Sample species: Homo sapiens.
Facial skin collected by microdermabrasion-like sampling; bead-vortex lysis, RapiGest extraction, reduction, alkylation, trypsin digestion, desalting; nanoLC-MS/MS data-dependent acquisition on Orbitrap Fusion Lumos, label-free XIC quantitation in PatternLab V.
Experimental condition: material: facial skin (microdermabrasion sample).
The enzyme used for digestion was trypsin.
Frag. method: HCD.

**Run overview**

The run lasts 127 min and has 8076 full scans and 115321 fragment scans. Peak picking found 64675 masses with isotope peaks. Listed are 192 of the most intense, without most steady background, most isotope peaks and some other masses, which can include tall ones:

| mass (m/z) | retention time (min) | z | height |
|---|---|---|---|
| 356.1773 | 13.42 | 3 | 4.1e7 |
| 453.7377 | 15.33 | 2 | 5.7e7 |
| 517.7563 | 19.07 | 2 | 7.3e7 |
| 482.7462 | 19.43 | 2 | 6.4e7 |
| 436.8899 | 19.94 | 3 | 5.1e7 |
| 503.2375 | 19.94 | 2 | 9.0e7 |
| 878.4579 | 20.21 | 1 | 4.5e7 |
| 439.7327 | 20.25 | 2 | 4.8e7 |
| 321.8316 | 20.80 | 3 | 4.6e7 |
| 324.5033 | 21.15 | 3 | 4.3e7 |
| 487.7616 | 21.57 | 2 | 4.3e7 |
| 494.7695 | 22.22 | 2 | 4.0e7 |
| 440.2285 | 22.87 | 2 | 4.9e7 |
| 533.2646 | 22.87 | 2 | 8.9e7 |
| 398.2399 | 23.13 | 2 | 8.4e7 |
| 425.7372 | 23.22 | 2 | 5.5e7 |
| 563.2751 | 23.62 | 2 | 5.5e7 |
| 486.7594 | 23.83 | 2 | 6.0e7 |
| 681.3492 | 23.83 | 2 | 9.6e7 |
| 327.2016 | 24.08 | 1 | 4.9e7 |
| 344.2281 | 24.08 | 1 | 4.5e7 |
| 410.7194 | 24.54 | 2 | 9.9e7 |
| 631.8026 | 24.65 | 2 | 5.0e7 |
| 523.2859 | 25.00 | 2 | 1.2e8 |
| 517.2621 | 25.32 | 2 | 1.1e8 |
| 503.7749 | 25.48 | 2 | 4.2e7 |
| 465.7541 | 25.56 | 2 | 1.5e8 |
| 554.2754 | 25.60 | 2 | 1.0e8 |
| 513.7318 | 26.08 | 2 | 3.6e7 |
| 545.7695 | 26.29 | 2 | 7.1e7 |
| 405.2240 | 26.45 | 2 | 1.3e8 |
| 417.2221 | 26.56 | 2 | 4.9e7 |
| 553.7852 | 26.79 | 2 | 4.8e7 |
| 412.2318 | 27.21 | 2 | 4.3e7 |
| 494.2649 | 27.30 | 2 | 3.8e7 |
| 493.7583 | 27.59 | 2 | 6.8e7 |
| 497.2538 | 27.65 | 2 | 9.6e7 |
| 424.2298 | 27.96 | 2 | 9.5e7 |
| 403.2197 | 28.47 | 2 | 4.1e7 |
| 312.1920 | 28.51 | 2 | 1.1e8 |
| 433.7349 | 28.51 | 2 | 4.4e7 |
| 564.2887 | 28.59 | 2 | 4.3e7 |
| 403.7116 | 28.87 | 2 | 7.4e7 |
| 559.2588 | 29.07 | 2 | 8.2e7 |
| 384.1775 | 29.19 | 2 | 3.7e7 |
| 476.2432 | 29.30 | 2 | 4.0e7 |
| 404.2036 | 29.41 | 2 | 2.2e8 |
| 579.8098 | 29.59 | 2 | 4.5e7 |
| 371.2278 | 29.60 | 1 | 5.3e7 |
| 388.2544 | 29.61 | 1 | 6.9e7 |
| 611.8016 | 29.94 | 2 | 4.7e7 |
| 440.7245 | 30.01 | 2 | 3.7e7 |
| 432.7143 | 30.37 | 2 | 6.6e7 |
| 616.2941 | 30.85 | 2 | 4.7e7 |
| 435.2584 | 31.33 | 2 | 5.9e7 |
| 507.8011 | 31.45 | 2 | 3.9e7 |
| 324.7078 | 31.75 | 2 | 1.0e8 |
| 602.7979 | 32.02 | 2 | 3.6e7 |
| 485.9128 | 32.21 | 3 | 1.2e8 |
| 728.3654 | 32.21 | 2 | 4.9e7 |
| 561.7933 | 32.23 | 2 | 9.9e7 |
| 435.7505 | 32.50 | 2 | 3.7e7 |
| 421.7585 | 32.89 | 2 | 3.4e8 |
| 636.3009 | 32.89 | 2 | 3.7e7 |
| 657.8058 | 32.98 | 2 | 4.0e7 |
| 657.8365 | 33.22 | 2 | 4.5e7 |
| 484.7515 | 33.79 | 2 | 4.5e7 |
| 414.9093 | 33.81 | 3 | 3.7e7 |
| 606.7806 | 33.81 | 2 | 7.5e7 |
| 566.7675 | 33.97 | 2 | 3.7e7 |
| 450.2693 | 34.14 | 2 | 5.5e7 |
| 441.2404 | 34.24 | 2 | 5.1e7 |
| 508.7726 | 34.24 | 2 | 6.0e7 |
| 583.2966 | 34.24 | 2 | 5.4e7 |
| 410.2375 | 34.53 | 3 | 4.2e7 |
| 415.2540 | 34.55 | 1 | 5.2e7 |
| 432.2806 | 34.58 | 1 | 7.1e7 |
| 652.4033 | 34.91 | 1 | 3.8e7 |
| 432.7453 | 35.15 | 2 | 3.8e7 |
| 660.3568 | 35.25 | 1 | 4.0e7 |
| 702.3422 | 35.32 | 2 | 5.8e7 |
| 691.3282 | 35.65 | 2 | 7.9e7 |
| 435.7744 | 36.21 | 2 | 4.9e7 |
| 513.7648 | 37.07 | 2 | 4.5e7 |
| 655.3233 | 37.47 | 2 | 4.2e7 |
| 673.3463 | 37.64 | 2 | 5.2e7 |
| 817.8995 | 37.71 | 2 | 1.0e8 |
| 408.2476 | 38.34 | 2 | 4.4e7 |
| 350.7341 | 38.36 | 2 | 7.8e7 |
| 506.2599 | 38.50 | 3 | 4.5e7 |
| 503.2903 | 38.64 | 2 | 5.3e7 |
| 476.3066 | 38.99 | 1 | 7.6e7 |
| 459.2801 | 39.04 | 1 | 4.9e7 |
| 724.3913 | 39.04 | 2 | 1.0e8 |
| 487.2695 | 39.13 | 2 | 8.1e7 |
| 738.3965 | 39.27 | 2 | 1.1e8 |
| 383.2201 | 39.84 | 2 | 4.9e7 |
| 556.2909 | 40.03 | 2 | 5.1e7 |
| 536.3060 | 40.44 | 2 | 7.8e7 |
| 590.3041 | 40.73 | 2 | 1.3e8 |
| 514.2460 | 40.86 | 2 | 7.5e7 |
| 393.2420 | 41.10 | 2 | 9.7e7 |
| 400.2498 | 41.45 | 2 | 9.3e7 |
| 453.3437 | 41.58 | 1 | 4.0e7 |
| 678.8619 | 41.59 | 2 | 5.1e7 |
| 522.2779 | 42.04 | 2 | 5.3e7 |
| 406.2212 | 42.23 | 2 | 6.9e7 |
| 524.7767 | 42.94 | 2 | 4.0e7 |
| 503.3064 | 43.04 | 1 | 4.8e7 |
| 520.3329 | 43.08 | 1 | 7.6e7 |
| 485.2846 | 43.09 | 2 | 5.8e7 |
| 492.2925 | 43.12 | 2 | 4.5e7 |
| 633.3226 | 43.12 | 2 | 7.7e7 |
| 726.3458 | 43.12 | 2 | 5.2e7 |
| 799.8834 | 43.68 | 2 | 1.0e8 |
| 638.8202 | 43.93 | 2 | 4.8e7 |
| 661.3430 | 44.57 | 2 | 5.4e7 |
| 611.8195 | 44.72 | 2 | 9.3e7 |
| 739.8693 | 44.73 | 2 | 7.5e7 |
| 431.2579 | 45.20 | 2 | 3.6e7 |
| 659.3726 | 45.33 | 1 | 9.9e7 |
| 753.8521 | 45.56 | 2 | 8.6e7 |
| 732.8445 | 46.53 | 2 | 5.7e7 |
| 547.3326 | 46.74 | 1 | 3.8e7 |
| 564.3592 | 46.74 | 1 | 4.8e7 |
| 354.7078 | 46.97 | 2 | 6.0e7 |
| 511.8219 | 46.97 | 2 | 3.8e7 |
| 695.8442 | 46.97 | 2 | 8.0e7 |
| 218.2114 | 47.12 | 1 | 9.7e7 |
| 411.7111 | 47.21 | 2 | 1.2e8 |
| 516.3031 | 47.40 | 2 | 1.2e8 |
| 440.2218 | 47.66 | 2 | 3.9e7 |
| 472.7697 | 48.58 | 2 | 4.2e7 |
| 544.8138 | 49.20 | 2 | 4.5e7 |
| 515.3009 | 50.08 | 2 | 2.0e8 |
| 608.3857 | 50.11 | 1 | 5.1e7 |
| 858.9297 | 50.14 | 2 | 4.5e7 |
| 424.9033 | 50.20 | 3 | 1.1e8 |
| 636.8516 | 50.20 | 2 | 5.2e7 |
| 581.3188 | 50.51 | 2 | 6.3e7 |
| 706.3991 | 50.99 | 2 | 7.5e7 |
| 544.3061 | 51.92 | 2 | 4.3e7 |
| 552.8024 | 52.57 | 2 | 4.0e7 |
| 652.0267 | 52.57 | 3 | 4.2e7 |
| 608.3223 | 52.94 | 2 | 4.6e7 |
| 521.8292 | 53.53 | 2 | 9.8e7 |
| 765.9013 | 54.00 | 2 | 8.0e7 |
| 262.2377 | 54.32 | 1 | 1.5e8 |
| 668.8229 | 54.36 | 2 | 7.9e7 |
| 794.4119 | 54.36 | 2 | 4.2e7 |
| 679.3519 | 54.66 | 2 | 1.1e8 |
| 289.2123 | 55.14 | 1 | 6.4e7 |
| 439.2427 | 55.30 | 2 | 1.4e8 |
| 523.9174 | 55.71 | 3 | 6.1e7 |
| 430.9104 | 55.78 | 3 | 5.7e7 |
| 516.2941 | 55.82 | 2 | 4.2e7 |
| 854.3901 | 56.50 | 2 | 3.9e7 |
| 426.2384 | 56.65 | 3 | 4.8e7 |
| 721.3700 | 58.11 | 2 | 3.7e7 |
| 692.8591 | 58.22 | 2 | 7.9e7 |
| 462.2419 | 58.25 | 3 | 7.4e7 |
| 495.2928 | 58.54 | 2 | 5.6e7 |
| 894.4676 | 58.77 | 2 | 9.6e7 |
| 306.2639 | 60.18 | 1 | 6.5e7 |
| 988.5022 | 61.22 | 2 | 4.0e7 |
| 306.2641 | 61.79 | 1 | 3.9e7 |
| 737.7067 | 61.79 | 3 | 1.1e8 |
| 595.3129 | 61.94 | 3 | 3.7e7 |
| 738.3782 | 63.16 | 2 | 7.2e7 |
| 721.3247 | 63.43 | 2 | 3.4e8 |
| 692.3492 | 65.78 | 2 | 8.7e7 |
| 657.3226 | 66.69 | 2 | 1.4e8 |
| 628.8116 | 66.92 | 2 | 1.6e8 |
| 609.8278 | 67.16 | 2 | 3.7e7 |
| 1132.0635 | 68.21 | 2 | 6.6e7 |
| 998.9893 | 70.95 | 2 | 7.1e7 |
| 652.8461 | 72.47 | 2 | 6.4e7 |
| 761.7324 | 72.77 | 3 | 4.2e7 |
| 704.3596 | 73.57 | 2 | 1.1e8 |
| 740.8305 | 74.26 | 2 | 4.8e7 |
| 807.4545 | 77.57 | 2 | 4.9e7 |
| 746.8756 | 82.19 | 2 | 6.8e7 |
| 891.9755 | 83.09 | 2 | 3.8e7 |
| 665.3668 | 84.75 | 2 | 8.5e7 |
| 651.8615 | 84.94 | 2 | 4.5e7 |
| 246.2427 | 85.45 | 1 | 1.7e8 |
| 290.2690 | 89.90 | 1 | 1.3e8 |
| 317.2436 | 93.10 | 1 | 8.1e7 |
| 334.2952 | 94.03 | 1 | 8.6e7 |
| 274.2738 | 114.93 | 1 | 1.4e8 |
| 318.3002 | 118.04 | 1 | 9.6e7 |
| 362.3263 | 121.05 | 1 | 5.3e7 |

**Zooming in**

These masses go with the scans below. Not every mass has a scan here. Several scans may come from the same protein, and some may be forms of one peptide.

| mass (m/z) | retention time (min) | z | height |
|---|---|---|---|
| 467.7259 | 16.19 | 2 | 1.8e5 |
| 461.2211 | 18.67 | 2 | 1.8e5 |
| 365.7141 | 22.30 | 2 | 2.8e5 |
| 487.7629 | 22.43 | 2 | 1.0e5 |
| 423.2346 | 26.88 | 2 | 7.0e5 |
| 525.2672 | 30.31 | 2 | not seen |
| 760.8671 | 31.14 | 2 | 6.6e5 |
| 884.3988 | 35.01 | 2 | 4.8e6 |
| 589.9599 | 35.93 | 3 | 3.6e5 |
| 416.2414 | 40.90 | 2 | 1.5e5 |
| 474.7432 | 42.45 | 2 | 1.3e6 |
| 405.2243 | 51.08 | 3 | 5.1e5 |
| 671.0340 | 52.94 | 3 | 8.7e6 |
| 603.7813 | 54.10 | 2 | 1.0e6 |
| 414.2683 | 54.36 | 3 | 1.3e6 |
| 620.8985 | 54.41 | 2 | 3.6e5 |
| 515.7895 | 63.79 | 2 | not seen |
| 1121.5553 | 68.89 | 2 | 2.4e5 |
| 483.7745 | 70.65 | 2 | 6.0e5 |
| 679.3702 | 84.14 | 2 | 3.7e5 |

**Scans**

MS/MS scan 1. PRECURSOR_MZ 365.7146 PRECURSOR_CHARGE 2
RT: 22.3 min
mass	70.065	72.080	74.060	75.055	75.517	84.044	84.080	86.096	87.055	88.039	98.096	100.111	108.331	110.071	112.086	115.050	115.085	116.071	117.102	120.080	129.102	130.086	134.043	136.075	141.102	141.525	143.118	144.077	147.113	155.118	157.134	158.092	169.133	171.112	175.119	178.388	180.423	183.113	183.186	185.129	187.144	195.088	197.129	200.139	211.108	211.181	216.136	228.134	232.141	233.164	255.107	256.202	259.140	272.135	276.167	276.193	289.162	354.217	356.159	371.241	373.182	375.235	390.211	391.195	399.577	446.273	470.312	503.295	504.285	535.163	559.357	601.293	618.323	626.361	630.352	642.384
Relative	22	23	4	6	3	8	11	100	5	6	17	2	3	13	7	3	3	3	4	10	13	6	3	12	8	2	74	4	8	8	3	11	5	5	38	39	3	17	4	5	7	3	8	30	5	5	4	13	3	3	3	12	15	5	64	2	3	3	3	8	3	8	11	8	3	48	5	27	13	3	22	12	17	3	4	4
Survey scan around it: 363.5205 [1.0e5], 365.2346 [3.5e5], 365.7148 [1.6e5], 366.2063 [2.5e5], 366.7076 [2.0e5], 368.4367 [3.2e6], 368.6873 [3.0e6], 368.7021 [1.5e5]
Ions assigned: y1 at 175.119; y2 at 232.141; y3 at 289.162; y4 at 390.211; y5 at 503.295; b2 at 228.134; y1-NH3 at 158.092; y3-NH3 at 272.135; y4-NH3 at 373.182; b2-NH3 at 211.108; a1 at 87.055; a2 at 200.139; Imm-T at 74.060; Imm-L/I at 86.096; Imm-R-NH3 at 112.086
Sequence: NILTGGR 95%
From: Isoform 2 of Ras-related protein Rab-11B (RAB11B, Q15907-2)

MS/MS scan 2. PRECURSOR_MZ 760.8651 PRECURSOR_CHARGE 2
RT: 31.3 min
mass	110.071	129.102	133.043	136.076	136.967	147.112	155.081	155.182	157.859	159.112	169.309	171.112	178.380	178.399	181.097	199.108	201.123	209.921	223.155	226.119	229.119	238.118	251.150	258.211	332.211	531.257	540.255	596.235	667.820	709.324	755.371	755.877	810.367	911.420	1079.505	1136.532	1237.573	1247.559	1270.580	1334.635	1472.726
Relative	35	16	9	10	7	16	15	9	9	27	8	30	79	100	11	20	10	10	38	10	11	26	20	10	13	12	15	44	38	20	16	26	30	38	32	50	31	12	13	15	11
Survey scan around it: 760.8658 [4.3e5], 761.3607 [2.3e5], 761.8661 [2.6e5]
Ions assigned: y1 at 147.112; y5 at 596.235; y6 at 709.324; y7 at 810.367; y8 at 911.420; y10 at 1079.505; y10(2+) at 540.255; y11 at 1136.532; y12 at 1237.573; y13 at 1334.635; y13(2+) at 667.820; y1-H2O at 129.102; y10-H2O(2+) at 531.257; a2 at 159.112; int GPA at 226.119; Imm-C(cam) at 133.043
Sequence: SVPTGPATTIC(cam)SSDK 99%
From: Keratin-associated protein 3-2 (KRTAP3-2, Q9BYR7) (or a close relative)

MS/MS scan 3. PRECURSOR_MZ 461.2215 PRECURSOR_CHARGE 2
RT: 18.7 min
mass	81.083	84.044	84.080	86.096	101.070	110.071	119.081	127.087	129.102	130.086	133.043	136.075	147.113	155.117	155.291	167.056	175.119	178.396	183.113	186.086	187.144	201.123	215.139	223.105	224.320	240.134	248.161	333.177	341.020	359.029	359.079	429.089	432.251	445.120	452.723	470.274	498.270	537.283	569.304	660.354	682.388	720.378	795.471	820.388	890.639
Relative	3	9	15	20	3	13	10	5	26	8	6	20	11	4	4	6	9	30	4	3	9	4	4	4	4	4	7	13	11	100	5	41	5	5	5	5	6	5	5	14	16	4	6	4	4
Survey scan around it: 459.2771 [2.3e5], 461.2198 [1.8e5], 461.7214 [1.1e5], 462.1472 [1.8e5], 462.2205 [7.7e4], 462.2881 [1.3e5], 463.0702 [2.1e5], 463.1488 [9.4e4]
Ions assigned: y1 at 147.113; y3 at 333.177; y6 at 660.354; y7 at 820.388; y1-H2O at 129.102; y1-NH3 at 130.086; Imm-E-H2O at 84.044; Imm-K-NH3 at 84.080; Imm-L/I at 86.096; Imm-C(cam) at 133.043
Sequence: TC(cam)DLVGEK 90%
From: Cation-dependent mannose-6-phosphate receptor (M6PR, P20645)

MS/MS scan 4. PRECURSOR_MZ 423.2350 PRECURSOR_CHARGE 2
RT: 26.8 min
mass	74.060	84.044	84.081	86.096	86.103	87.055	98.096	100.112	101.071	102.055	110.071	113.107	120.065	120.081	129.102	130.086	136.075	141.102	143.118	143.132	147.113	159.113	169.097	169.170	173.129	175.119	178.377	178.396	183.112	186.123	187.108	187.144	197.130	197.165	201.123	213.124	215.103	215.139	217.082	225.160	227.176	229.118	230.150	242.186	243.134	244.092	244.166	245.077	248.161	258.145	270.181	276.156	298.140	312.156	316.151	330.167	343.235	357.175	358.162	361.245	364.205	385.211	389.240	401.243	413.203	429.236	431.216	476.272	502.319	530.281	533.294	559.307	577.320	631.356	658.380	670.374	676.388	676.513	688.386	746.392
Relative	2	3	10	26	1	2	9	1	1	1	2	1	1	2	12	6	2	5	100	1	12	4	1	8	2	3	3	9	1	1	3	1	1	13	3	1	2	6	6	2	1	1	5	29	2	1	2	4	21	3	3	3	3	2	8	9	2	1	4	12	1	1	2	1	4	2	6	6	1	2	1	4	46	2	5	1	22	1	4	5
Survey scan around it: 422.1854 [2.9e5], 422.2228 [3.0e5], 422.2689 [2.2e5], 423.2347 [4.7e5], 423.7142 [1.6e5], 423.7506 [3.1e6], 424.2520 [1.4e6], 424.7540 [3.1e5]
Ions assigned: y1 at 147.113; y2 at 276.156; y3 at 389.240; y4 at 502.319; y5 at 631.356; y6 at 746.392; b2 at 215.103; y1-H2O at 129.102; y1-NH3 at 130.086; y2-H2O at 258.145; a2 at 187.108; a3 at 316.151; Imm-E-H2O at 84.044; Imm-K-NH3 at 84.081; Imm-L/I at 86.096; Imm-E at 102.055
Sequence: VDELLEK 90%
From: Cytosolic 5'-nucleotidase 3A (NT5C3A, Q9H0P0)

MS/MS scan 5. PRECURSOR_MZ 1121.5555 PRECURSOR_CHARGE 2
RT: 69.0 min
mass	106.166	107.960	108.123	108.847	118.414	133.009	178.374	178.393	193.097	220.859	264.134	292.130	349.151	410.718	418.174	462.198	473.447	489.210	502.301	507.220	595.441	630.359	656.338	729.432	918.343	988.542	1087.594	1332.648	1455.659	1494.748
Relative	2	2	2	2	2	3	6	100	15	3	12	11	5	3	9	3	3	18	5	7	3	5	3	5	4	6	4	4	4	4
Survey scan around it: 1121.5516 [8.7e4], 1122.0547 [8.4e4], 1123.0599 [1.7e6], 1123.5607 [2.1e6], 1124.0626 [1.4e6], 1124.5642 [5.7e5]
Ions assigned: y4 at 502.301; y5 at 630.359; y6 at 729.432; y9 at 988.542; y13 at 1494.748; b2 at 292.130; b3 at 349.151; b5 at 507.220; b4-H2O at 418.174; b5-H2O at 489.210; a1 at 193.097; a2 at 264.134
Sequence: (cam)-YAGSALQYEDVSTAVQNLQK 40%; else none of these 60%
From: Vacuolar protein sorting-associated protein VTA1 homolog (VTA1, Q9NP79), if the peptide is right

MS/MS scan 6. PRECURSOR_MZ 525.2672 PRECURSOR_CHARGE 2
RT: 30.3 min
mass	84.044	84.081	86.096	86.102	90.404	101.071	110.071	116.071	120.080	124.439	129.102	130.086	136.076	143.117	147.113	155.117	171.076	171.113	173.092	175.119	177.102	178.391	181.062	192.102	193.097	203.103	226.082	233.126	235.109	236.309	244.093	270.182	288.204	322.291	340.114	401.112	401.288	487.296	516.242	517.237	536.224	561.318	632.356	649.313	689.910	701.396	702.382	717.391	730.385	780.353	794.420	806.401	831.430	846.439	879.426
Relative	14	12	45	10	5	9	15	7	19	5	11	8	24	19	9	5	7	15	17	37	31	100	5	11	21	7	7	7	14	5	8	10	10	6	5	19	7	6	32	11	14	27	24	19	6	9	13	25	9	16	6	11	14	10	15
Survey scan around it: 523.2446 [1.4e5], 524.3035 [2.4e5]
Ions assigned: y1 at 175.119; y4 at 536.224; y5 at 649.313; y6 at 780.353; y7 at 879.426; b2 at 171.113; b3 at 270.182; a2 at 143.117; Imm-L/I at 86.096
Sequence: AVVMISC(cam)NR 99%
From: Cation-dependent mannose-6-phosphate receptor (M6PR, P20645)

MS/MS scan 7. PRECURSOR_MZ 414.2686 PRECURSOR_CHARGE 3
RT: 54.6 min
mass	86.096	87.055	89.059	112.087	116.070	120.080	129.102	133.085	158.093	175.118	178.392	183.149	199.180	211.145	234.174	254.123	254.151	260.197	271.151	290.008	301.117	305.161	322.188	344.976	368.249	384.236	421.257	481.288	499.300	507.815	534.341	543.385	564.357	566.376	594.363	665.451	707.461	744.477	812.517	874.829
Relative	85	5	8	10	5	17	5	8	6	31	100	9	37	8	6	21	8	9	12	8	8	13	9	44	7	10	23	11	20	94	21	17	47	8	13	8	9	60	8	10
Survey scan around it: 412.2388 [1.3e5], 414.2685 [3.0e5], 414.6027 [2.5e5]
Ions assigned: y1 at 175.118; y2 at 322.188; y3 at 421.257; y4 at 534.341; y6 at 744.477; y8(2+) at 507.815; y9(2+) at 564.357; b6 at 707.461; y1-NH3 at 158.093; y2-NH3 at 305.161; y8-NH3(2+) at 499.300; a2 at 199.180; int PI-CO at 183.149; int PI at 211.145; int NR at 271.151; int INR at 384.236; int INRP at 481.288; Imm-L/I at 86.096; Imm-N at 87.055; Imm-R-NH3 at 112.087; Imm-F at 120.080
Sequence: LINRPIIVFR 99%
From: Fascin (FSCN1, Q16658)

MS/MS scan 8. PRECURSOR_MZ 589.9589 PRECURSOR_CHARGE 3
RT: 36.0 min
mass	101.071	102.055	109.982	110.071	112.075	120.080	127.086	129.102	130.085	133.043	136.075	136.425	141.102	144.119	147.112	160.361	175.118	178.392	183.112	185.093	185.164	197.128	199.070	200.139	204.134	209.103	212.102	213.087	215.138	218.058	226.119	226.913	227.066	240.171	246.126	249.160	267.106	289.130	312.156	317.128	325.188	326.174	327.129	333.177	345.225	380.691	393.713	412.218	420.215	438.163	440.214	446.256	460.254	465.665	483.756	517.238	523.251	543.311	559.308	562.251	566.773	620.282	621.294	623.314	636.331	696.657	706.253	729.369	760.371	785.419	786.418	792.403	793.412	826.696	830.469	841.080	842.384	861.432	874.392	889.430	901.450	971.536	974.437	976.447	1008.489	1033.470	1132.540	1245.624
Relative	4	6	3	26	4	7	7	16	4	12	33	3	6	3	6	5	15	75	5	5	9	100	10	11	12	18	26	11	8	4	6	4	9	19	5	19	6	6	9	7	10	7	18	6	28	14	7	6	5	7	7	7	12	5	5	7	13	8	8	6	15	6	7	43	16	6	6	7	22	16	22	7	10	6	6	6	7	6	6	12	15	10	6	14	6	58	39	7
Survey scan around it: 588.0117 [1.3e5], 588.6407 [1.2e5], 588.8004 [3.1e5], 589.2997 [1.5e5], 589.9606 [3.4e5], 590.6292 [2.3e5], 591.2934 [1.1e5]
Ions assigned: y1 at 147.112; y2 at 204.134; y7 at 786.418; y7(2+) at 393.713; y10(2+) at 543.311; y11 at 1245.624; y11(2+) at 623.314; b4 at 523.251; y1-H2O at 129.102; y1-NH3 at 130.085; Imm-Q at 101.071; Imm-H at 110.071; Imm-C(cam) at 133.043
Sequence: KHPC(cam)C(cam)VLSNPDQKGK 80%; else none of these 20%
From: Nuclear factor 1 B-type (NFIB, O00712), if the peptide is right

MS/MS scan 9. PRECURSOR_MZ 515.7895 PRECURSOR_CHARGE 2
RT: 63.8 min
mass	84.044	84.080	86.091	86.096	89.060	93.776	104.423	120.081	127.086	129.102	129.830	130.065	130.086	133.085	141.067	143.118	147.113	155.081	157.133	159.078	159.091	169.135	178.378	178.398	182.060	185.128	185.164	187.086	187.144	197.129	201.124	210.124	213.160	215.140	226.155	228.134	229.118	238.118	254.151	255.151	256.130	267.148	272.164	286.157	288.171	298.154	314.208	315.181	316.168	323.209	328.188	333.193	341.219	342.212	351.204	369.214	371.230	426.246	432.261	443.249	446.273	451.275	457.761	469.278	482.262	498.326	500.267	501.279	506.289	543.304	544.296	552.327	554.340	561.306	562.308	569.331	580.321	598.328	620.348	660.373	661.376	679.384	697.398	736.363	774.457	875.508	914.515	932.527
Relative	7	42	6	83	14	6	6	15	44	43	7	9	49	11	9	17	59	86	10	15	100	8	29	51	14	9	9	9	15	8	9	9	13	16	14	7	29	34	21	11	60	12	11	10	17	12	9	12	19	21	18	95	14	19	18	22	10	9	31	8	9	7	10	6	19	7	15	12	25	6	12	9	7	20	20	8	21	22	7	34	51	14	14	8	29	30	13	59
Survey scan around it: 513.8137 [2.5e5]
Ions assigned: no ion series assigned
Sequence: unassigned

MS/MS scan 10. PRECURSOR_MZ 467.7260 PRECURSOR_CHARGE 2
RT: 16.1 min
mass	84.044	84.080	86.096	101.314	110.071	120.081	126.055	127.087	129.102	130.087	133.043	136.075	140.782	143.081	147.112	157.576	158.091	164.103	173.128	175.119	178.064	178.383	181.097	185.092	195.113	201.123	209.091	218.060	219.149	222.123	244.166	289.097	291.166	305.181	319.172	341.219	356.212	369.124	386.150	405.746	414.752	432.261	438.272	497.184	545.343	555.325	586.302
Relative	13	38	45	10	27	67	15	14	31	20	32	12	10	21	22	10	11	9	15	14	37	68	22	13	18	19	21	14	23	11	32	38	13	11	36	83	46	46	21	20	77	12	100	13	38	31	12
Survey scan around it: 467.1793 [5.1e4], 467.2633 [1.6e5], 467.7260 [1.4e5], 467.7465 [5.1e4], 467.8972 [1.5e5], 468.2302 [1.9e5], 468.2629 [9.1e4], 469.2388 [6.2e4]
Ions assigned: y1 at 147.112; y2 at 244.166; y3 at 341.219; y4 at 438.272; b2 at 209.091; b3 at 369.124; b4 at 497.184; y1-H2O at 129.102; y1-NH3 at 130.087; a1 at 84.044; a2 at 181.097; int PC(cam)Q at 386.150; Imm-K-NH3 at 84.080; Imm-C(cam) at 133.043
Sequence: (pyro)-QPC(cam)QPPPK 99%
From: Small proline-rich protein 5 (SPRR5, A0A1B0GTR4)

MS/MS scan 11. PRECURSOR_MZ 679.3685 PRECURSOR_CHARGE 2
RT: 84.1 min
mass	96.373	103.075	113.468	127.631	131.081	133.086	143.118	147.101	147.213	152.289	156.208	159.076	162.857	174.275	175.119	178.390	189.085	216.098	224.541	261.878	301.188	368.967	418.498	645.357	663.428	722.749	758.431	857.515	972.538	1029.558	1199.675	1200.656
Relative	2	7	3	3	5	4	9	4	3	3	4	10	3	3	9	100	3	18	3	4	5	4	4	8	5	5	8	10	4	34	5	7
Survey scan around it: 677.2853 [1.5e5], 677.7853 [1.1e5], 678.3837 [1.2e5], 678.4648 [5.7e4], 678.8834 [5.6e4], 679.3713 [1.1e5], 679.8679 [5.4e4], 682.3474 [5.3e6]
Ions assigned: y1 at 175.119; y5 at 645.357; y7 at 857.515; y8 at 972.538; y9 at 1029.558; b2 at 159.076; b3 at 216.098; a2 at 131.081
Sequence: SAGIGDVLEEVIR 99%
From: Cytosolic 5'-nucleotidase 3A (NT5C3A, Q9H0P0)

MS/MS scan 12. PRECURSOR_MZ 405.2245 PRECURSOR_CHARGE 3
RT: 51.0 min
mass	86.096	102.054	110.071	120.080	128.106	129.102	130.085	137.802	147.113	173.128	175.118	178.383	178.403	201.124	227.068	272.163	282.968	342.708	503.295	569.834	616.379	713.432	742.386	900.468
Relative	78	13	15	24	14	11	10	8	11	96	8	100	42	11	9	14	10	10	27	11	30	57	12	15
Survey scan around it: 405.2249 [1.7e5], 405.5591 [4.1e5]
Ions assigned: no ion series assigned
Sequence: unknown

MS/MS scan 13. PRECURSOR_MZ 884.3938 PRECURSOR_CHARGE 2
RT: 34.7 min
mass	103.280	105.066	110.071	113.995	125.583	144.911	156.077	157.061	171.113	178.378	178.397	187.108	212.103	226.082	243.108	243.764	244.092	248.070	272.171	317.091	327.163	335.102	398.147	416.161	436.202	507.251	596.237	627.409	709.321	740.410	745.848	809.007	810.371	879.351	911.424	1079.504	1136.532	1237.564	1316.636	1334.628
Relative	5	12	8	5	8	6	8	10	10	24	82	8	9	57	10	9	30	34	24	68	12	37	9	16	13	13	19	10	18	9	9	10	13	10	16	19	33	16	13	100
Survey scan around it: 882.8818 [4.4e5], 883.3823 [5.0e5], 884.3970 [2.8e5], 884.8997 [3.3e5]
Relative to scan 2, the neutral mass is about 247.06 Da heavier. Shared peaks include scan 2's y5, y6, y7, y8, y10, y11, y12 and y13.
Ions assigned: y4 at 436.202; y5 at 596.237; y6 at 709.321; y7 at 810.371; y8 at 911.424; y10 at 1079.504; y11 at 1136.532; y12 at 1237.564; y13 at 1334.628; b2 at 248.070; b3 at 335.102; y13-H2O at 1316.636; b3-H2O at 317.091; b4-H2O at 416.161; int SV at 187.108
Sequence: SC(cam)SVPTGPATTIC(cam)SSDK 90%
From: Keratin-associated protein 3-2 (KRTAP3-2, Q9BYR7) (or a close relative)

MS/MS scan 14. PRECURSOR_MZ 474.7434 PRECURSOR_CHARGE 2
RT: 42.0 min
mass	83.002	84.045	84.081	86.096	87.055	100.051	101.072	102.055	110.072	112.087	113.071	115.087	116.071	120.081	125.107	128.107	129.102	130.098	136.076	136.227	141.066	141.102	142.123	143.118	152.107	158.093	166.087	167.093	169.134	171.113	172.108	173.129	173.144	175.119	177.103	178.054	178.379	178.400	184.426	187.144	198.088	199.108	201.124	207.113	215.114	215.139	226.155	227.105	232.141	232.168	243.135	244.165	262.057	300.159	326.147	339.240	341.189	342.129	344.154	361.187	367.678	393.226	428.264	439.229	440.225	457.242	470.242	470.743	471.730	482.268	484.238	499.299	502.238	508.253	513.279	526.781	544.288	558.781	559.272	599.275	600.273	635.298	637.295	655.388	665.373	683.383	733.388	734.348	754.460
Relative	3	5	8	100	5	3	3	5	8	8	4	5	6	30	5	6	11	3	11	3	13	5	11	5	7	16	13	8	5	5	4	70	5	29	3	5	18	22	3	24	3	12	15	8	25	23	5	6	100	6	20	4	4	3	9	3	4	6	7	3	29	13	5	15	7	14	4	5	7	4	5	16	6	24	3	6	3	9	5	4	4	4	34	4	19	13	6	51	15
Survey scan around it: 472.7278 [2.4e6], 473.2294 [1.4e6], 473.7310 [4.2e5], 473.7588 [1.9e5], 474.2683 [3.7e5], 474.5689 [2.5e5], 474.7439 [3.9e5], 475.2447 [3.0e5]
Ions assigned: y1 at 175.119; y3 at 393.226; y4 at 508.253; y5 at 637.295; y6 at 734.348; y6(2+) at 367.678; b2 at 215.139; y1-NH3 at 158.093; a2 at 187.144; int PED at 342.129; Imm-E-H2O at 84.045; Imm-L/I at 86.096; Imm-E at 102.055; Imm-R-NH3 at 112.087; Imm-F at 120.081
Sequence: LTPEDFAR 70%; else none of these 30%
From: Vacuolar protein sorting-associated protein VTA1 homolog (VTA1, Q9NP79), if the peptide is right

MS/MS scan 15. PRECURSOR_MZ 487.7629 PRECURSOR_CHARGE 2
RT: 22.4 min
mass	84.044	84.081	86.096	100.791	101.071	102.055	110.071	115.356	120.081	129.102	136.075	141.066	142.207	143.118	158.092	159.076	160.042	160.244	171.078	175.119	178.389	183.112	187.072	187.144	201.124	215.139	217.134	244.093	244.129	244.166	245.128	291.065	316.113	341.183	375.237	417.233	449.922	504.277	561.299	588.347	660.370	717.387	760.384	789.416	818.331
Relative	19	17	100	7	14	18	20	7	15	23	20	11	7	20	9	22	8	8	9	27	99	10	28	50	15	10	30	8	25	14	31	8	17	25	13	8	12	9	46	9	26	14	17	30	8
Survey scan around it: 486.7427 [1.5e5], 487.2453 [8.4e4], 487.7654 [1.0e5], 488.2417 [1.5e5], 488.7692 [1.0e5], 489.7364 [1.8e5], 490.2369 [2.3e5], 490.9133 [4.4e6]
Ions assigned: no ion series assigned
Sequence: not identified
Several fragments fit a peptide of similar m/z: GEEVGELSR [z=2] - y1 at 175.119; b2 at 187.072; b3 at 316.113; y3 at 375.237; y4 at 504.277; y5 at 561.299; y6 at 660.370

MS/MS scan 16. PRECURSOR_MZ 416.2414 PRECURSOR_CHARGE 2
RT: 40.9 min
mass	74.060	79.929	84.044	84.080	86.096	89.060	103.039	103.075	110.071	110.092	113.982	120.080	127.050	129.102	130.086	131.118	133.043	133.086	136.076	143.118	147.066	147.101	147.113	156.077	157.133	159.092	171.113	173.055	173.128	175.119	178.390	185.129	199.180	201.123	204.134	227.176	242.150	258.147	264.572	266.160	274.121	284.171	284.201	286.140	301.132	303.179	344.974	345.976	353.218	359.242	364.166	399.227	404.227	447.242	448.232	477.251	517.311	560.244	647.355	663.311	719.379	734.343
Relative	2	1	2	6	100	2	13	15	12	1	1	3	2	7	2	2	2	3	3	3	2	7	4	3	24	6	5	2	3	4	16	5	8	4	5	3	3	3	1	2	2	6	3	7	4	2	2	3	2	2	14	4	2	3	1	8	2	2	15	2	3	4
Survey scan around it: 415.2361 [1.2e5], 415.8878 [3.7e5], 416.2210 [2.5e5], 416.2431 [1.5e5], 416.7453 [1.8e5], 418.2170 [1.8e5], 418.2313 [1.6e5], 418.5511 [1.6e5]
Ions assigned: y1 at 147.113; y2 at 204.134; y3 at 364.166; y4 at 477.251; y6 at 647.355; b2 at 185.129; b3 at 242.150; y1-H2O at 129.102; y1-NH3 at 130.086; a2 at 157.133; int LG-CO at 143.118; int LG at 171.113; int LL-CO at 199.180; int LL at 227.176; int LC(cam) at 274.121; Imm-K-NH3 at 84.080; Imm-L/I at 86.096; Imm-C(cam) at 133.043
Sequence: ALGLLC(cam)GK 99%
From: NPC intracellular cholesterol transporter 1 (NPC1, O15118)

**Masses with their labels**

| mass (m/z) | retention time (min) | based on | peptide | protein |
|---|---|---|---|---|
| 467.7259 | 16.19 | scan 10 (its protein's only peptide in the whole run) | (pyro)-QPC(cam)QPPPK | SPRR5 (rests on one peptide) |
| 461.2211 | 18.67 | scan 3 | TC(cam)DLVGEK | M6PR |
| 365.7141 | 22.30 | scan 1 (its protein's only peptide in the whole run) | NILTGGR | RAB11B (rests on one peptide) |
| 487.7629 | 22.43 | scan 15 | unknown | - |
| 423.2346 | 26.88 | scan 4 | VDELLEK | NT5C3A |
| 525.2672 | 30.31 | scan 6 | AVVMISC(cam)NR | M6PR |
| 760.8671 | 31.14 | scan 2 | SVPTGPATTIC(cam)SSDK | KRTAP3-2 (or a close relative) |
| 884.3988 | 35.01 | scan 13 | SC(cam)SVPTGPATTIC(cam)SSDK | KRTAP3-2 (or a close relative) |
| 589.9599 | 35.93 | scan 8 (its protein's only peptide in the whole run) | KHPC(cam)C(cam)VLSNPDQKGK (uncertain) | NFIB, if the peptide is right (rests on one peptide) |
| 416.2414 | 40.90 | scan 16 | ALGLLC(cam)GK | NPC1 |
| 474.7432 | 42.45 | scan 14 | LTPEDFAR (uncertain) | VTA1, if the peptide is right |
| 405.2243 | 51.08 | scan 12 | unknown | - |
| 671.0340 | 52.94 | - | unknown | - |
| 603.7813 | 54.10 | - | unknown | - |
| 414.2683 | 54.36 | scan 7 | LINRPIIVFR | FSCN1 |
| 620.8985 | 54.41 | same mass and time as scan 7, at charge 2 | LINRPIIVFR | FSCN1 |
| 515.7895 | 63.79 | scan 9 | unknown | - |
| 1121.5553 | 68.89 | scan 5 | (cam)-YAGSALQYEDVSTAVQNLQK (only a guess) | VTA1, if the peptide is right |
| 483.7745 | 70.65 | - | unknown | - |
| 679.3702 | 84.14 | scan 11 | SAGIGDVLEEVIR | NT5C3A |

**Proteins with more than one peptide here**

- Scans 2 and 13: 2 peptides of Keratin-associated protein 3-2 (KRTAP3-2, Q9BYR7). These scans cover residues 8-24 of its 98 residues. 1 of the peptides could also come from a close relative.
- Scans 3 and 6: 2 peptides of Cation-dependent mannose-6-phosphate receptor (M6PR, P20645). These scans cover residues 31-38 and 139-147 of its 277 residues.
- Scans 4 and 11: 2 peptides of Cytosolic 5'-nucleotidase 3A (NT5C3A, Q9H0P0). These scans cover residues 203-215 and 304-310 of its 336 residues.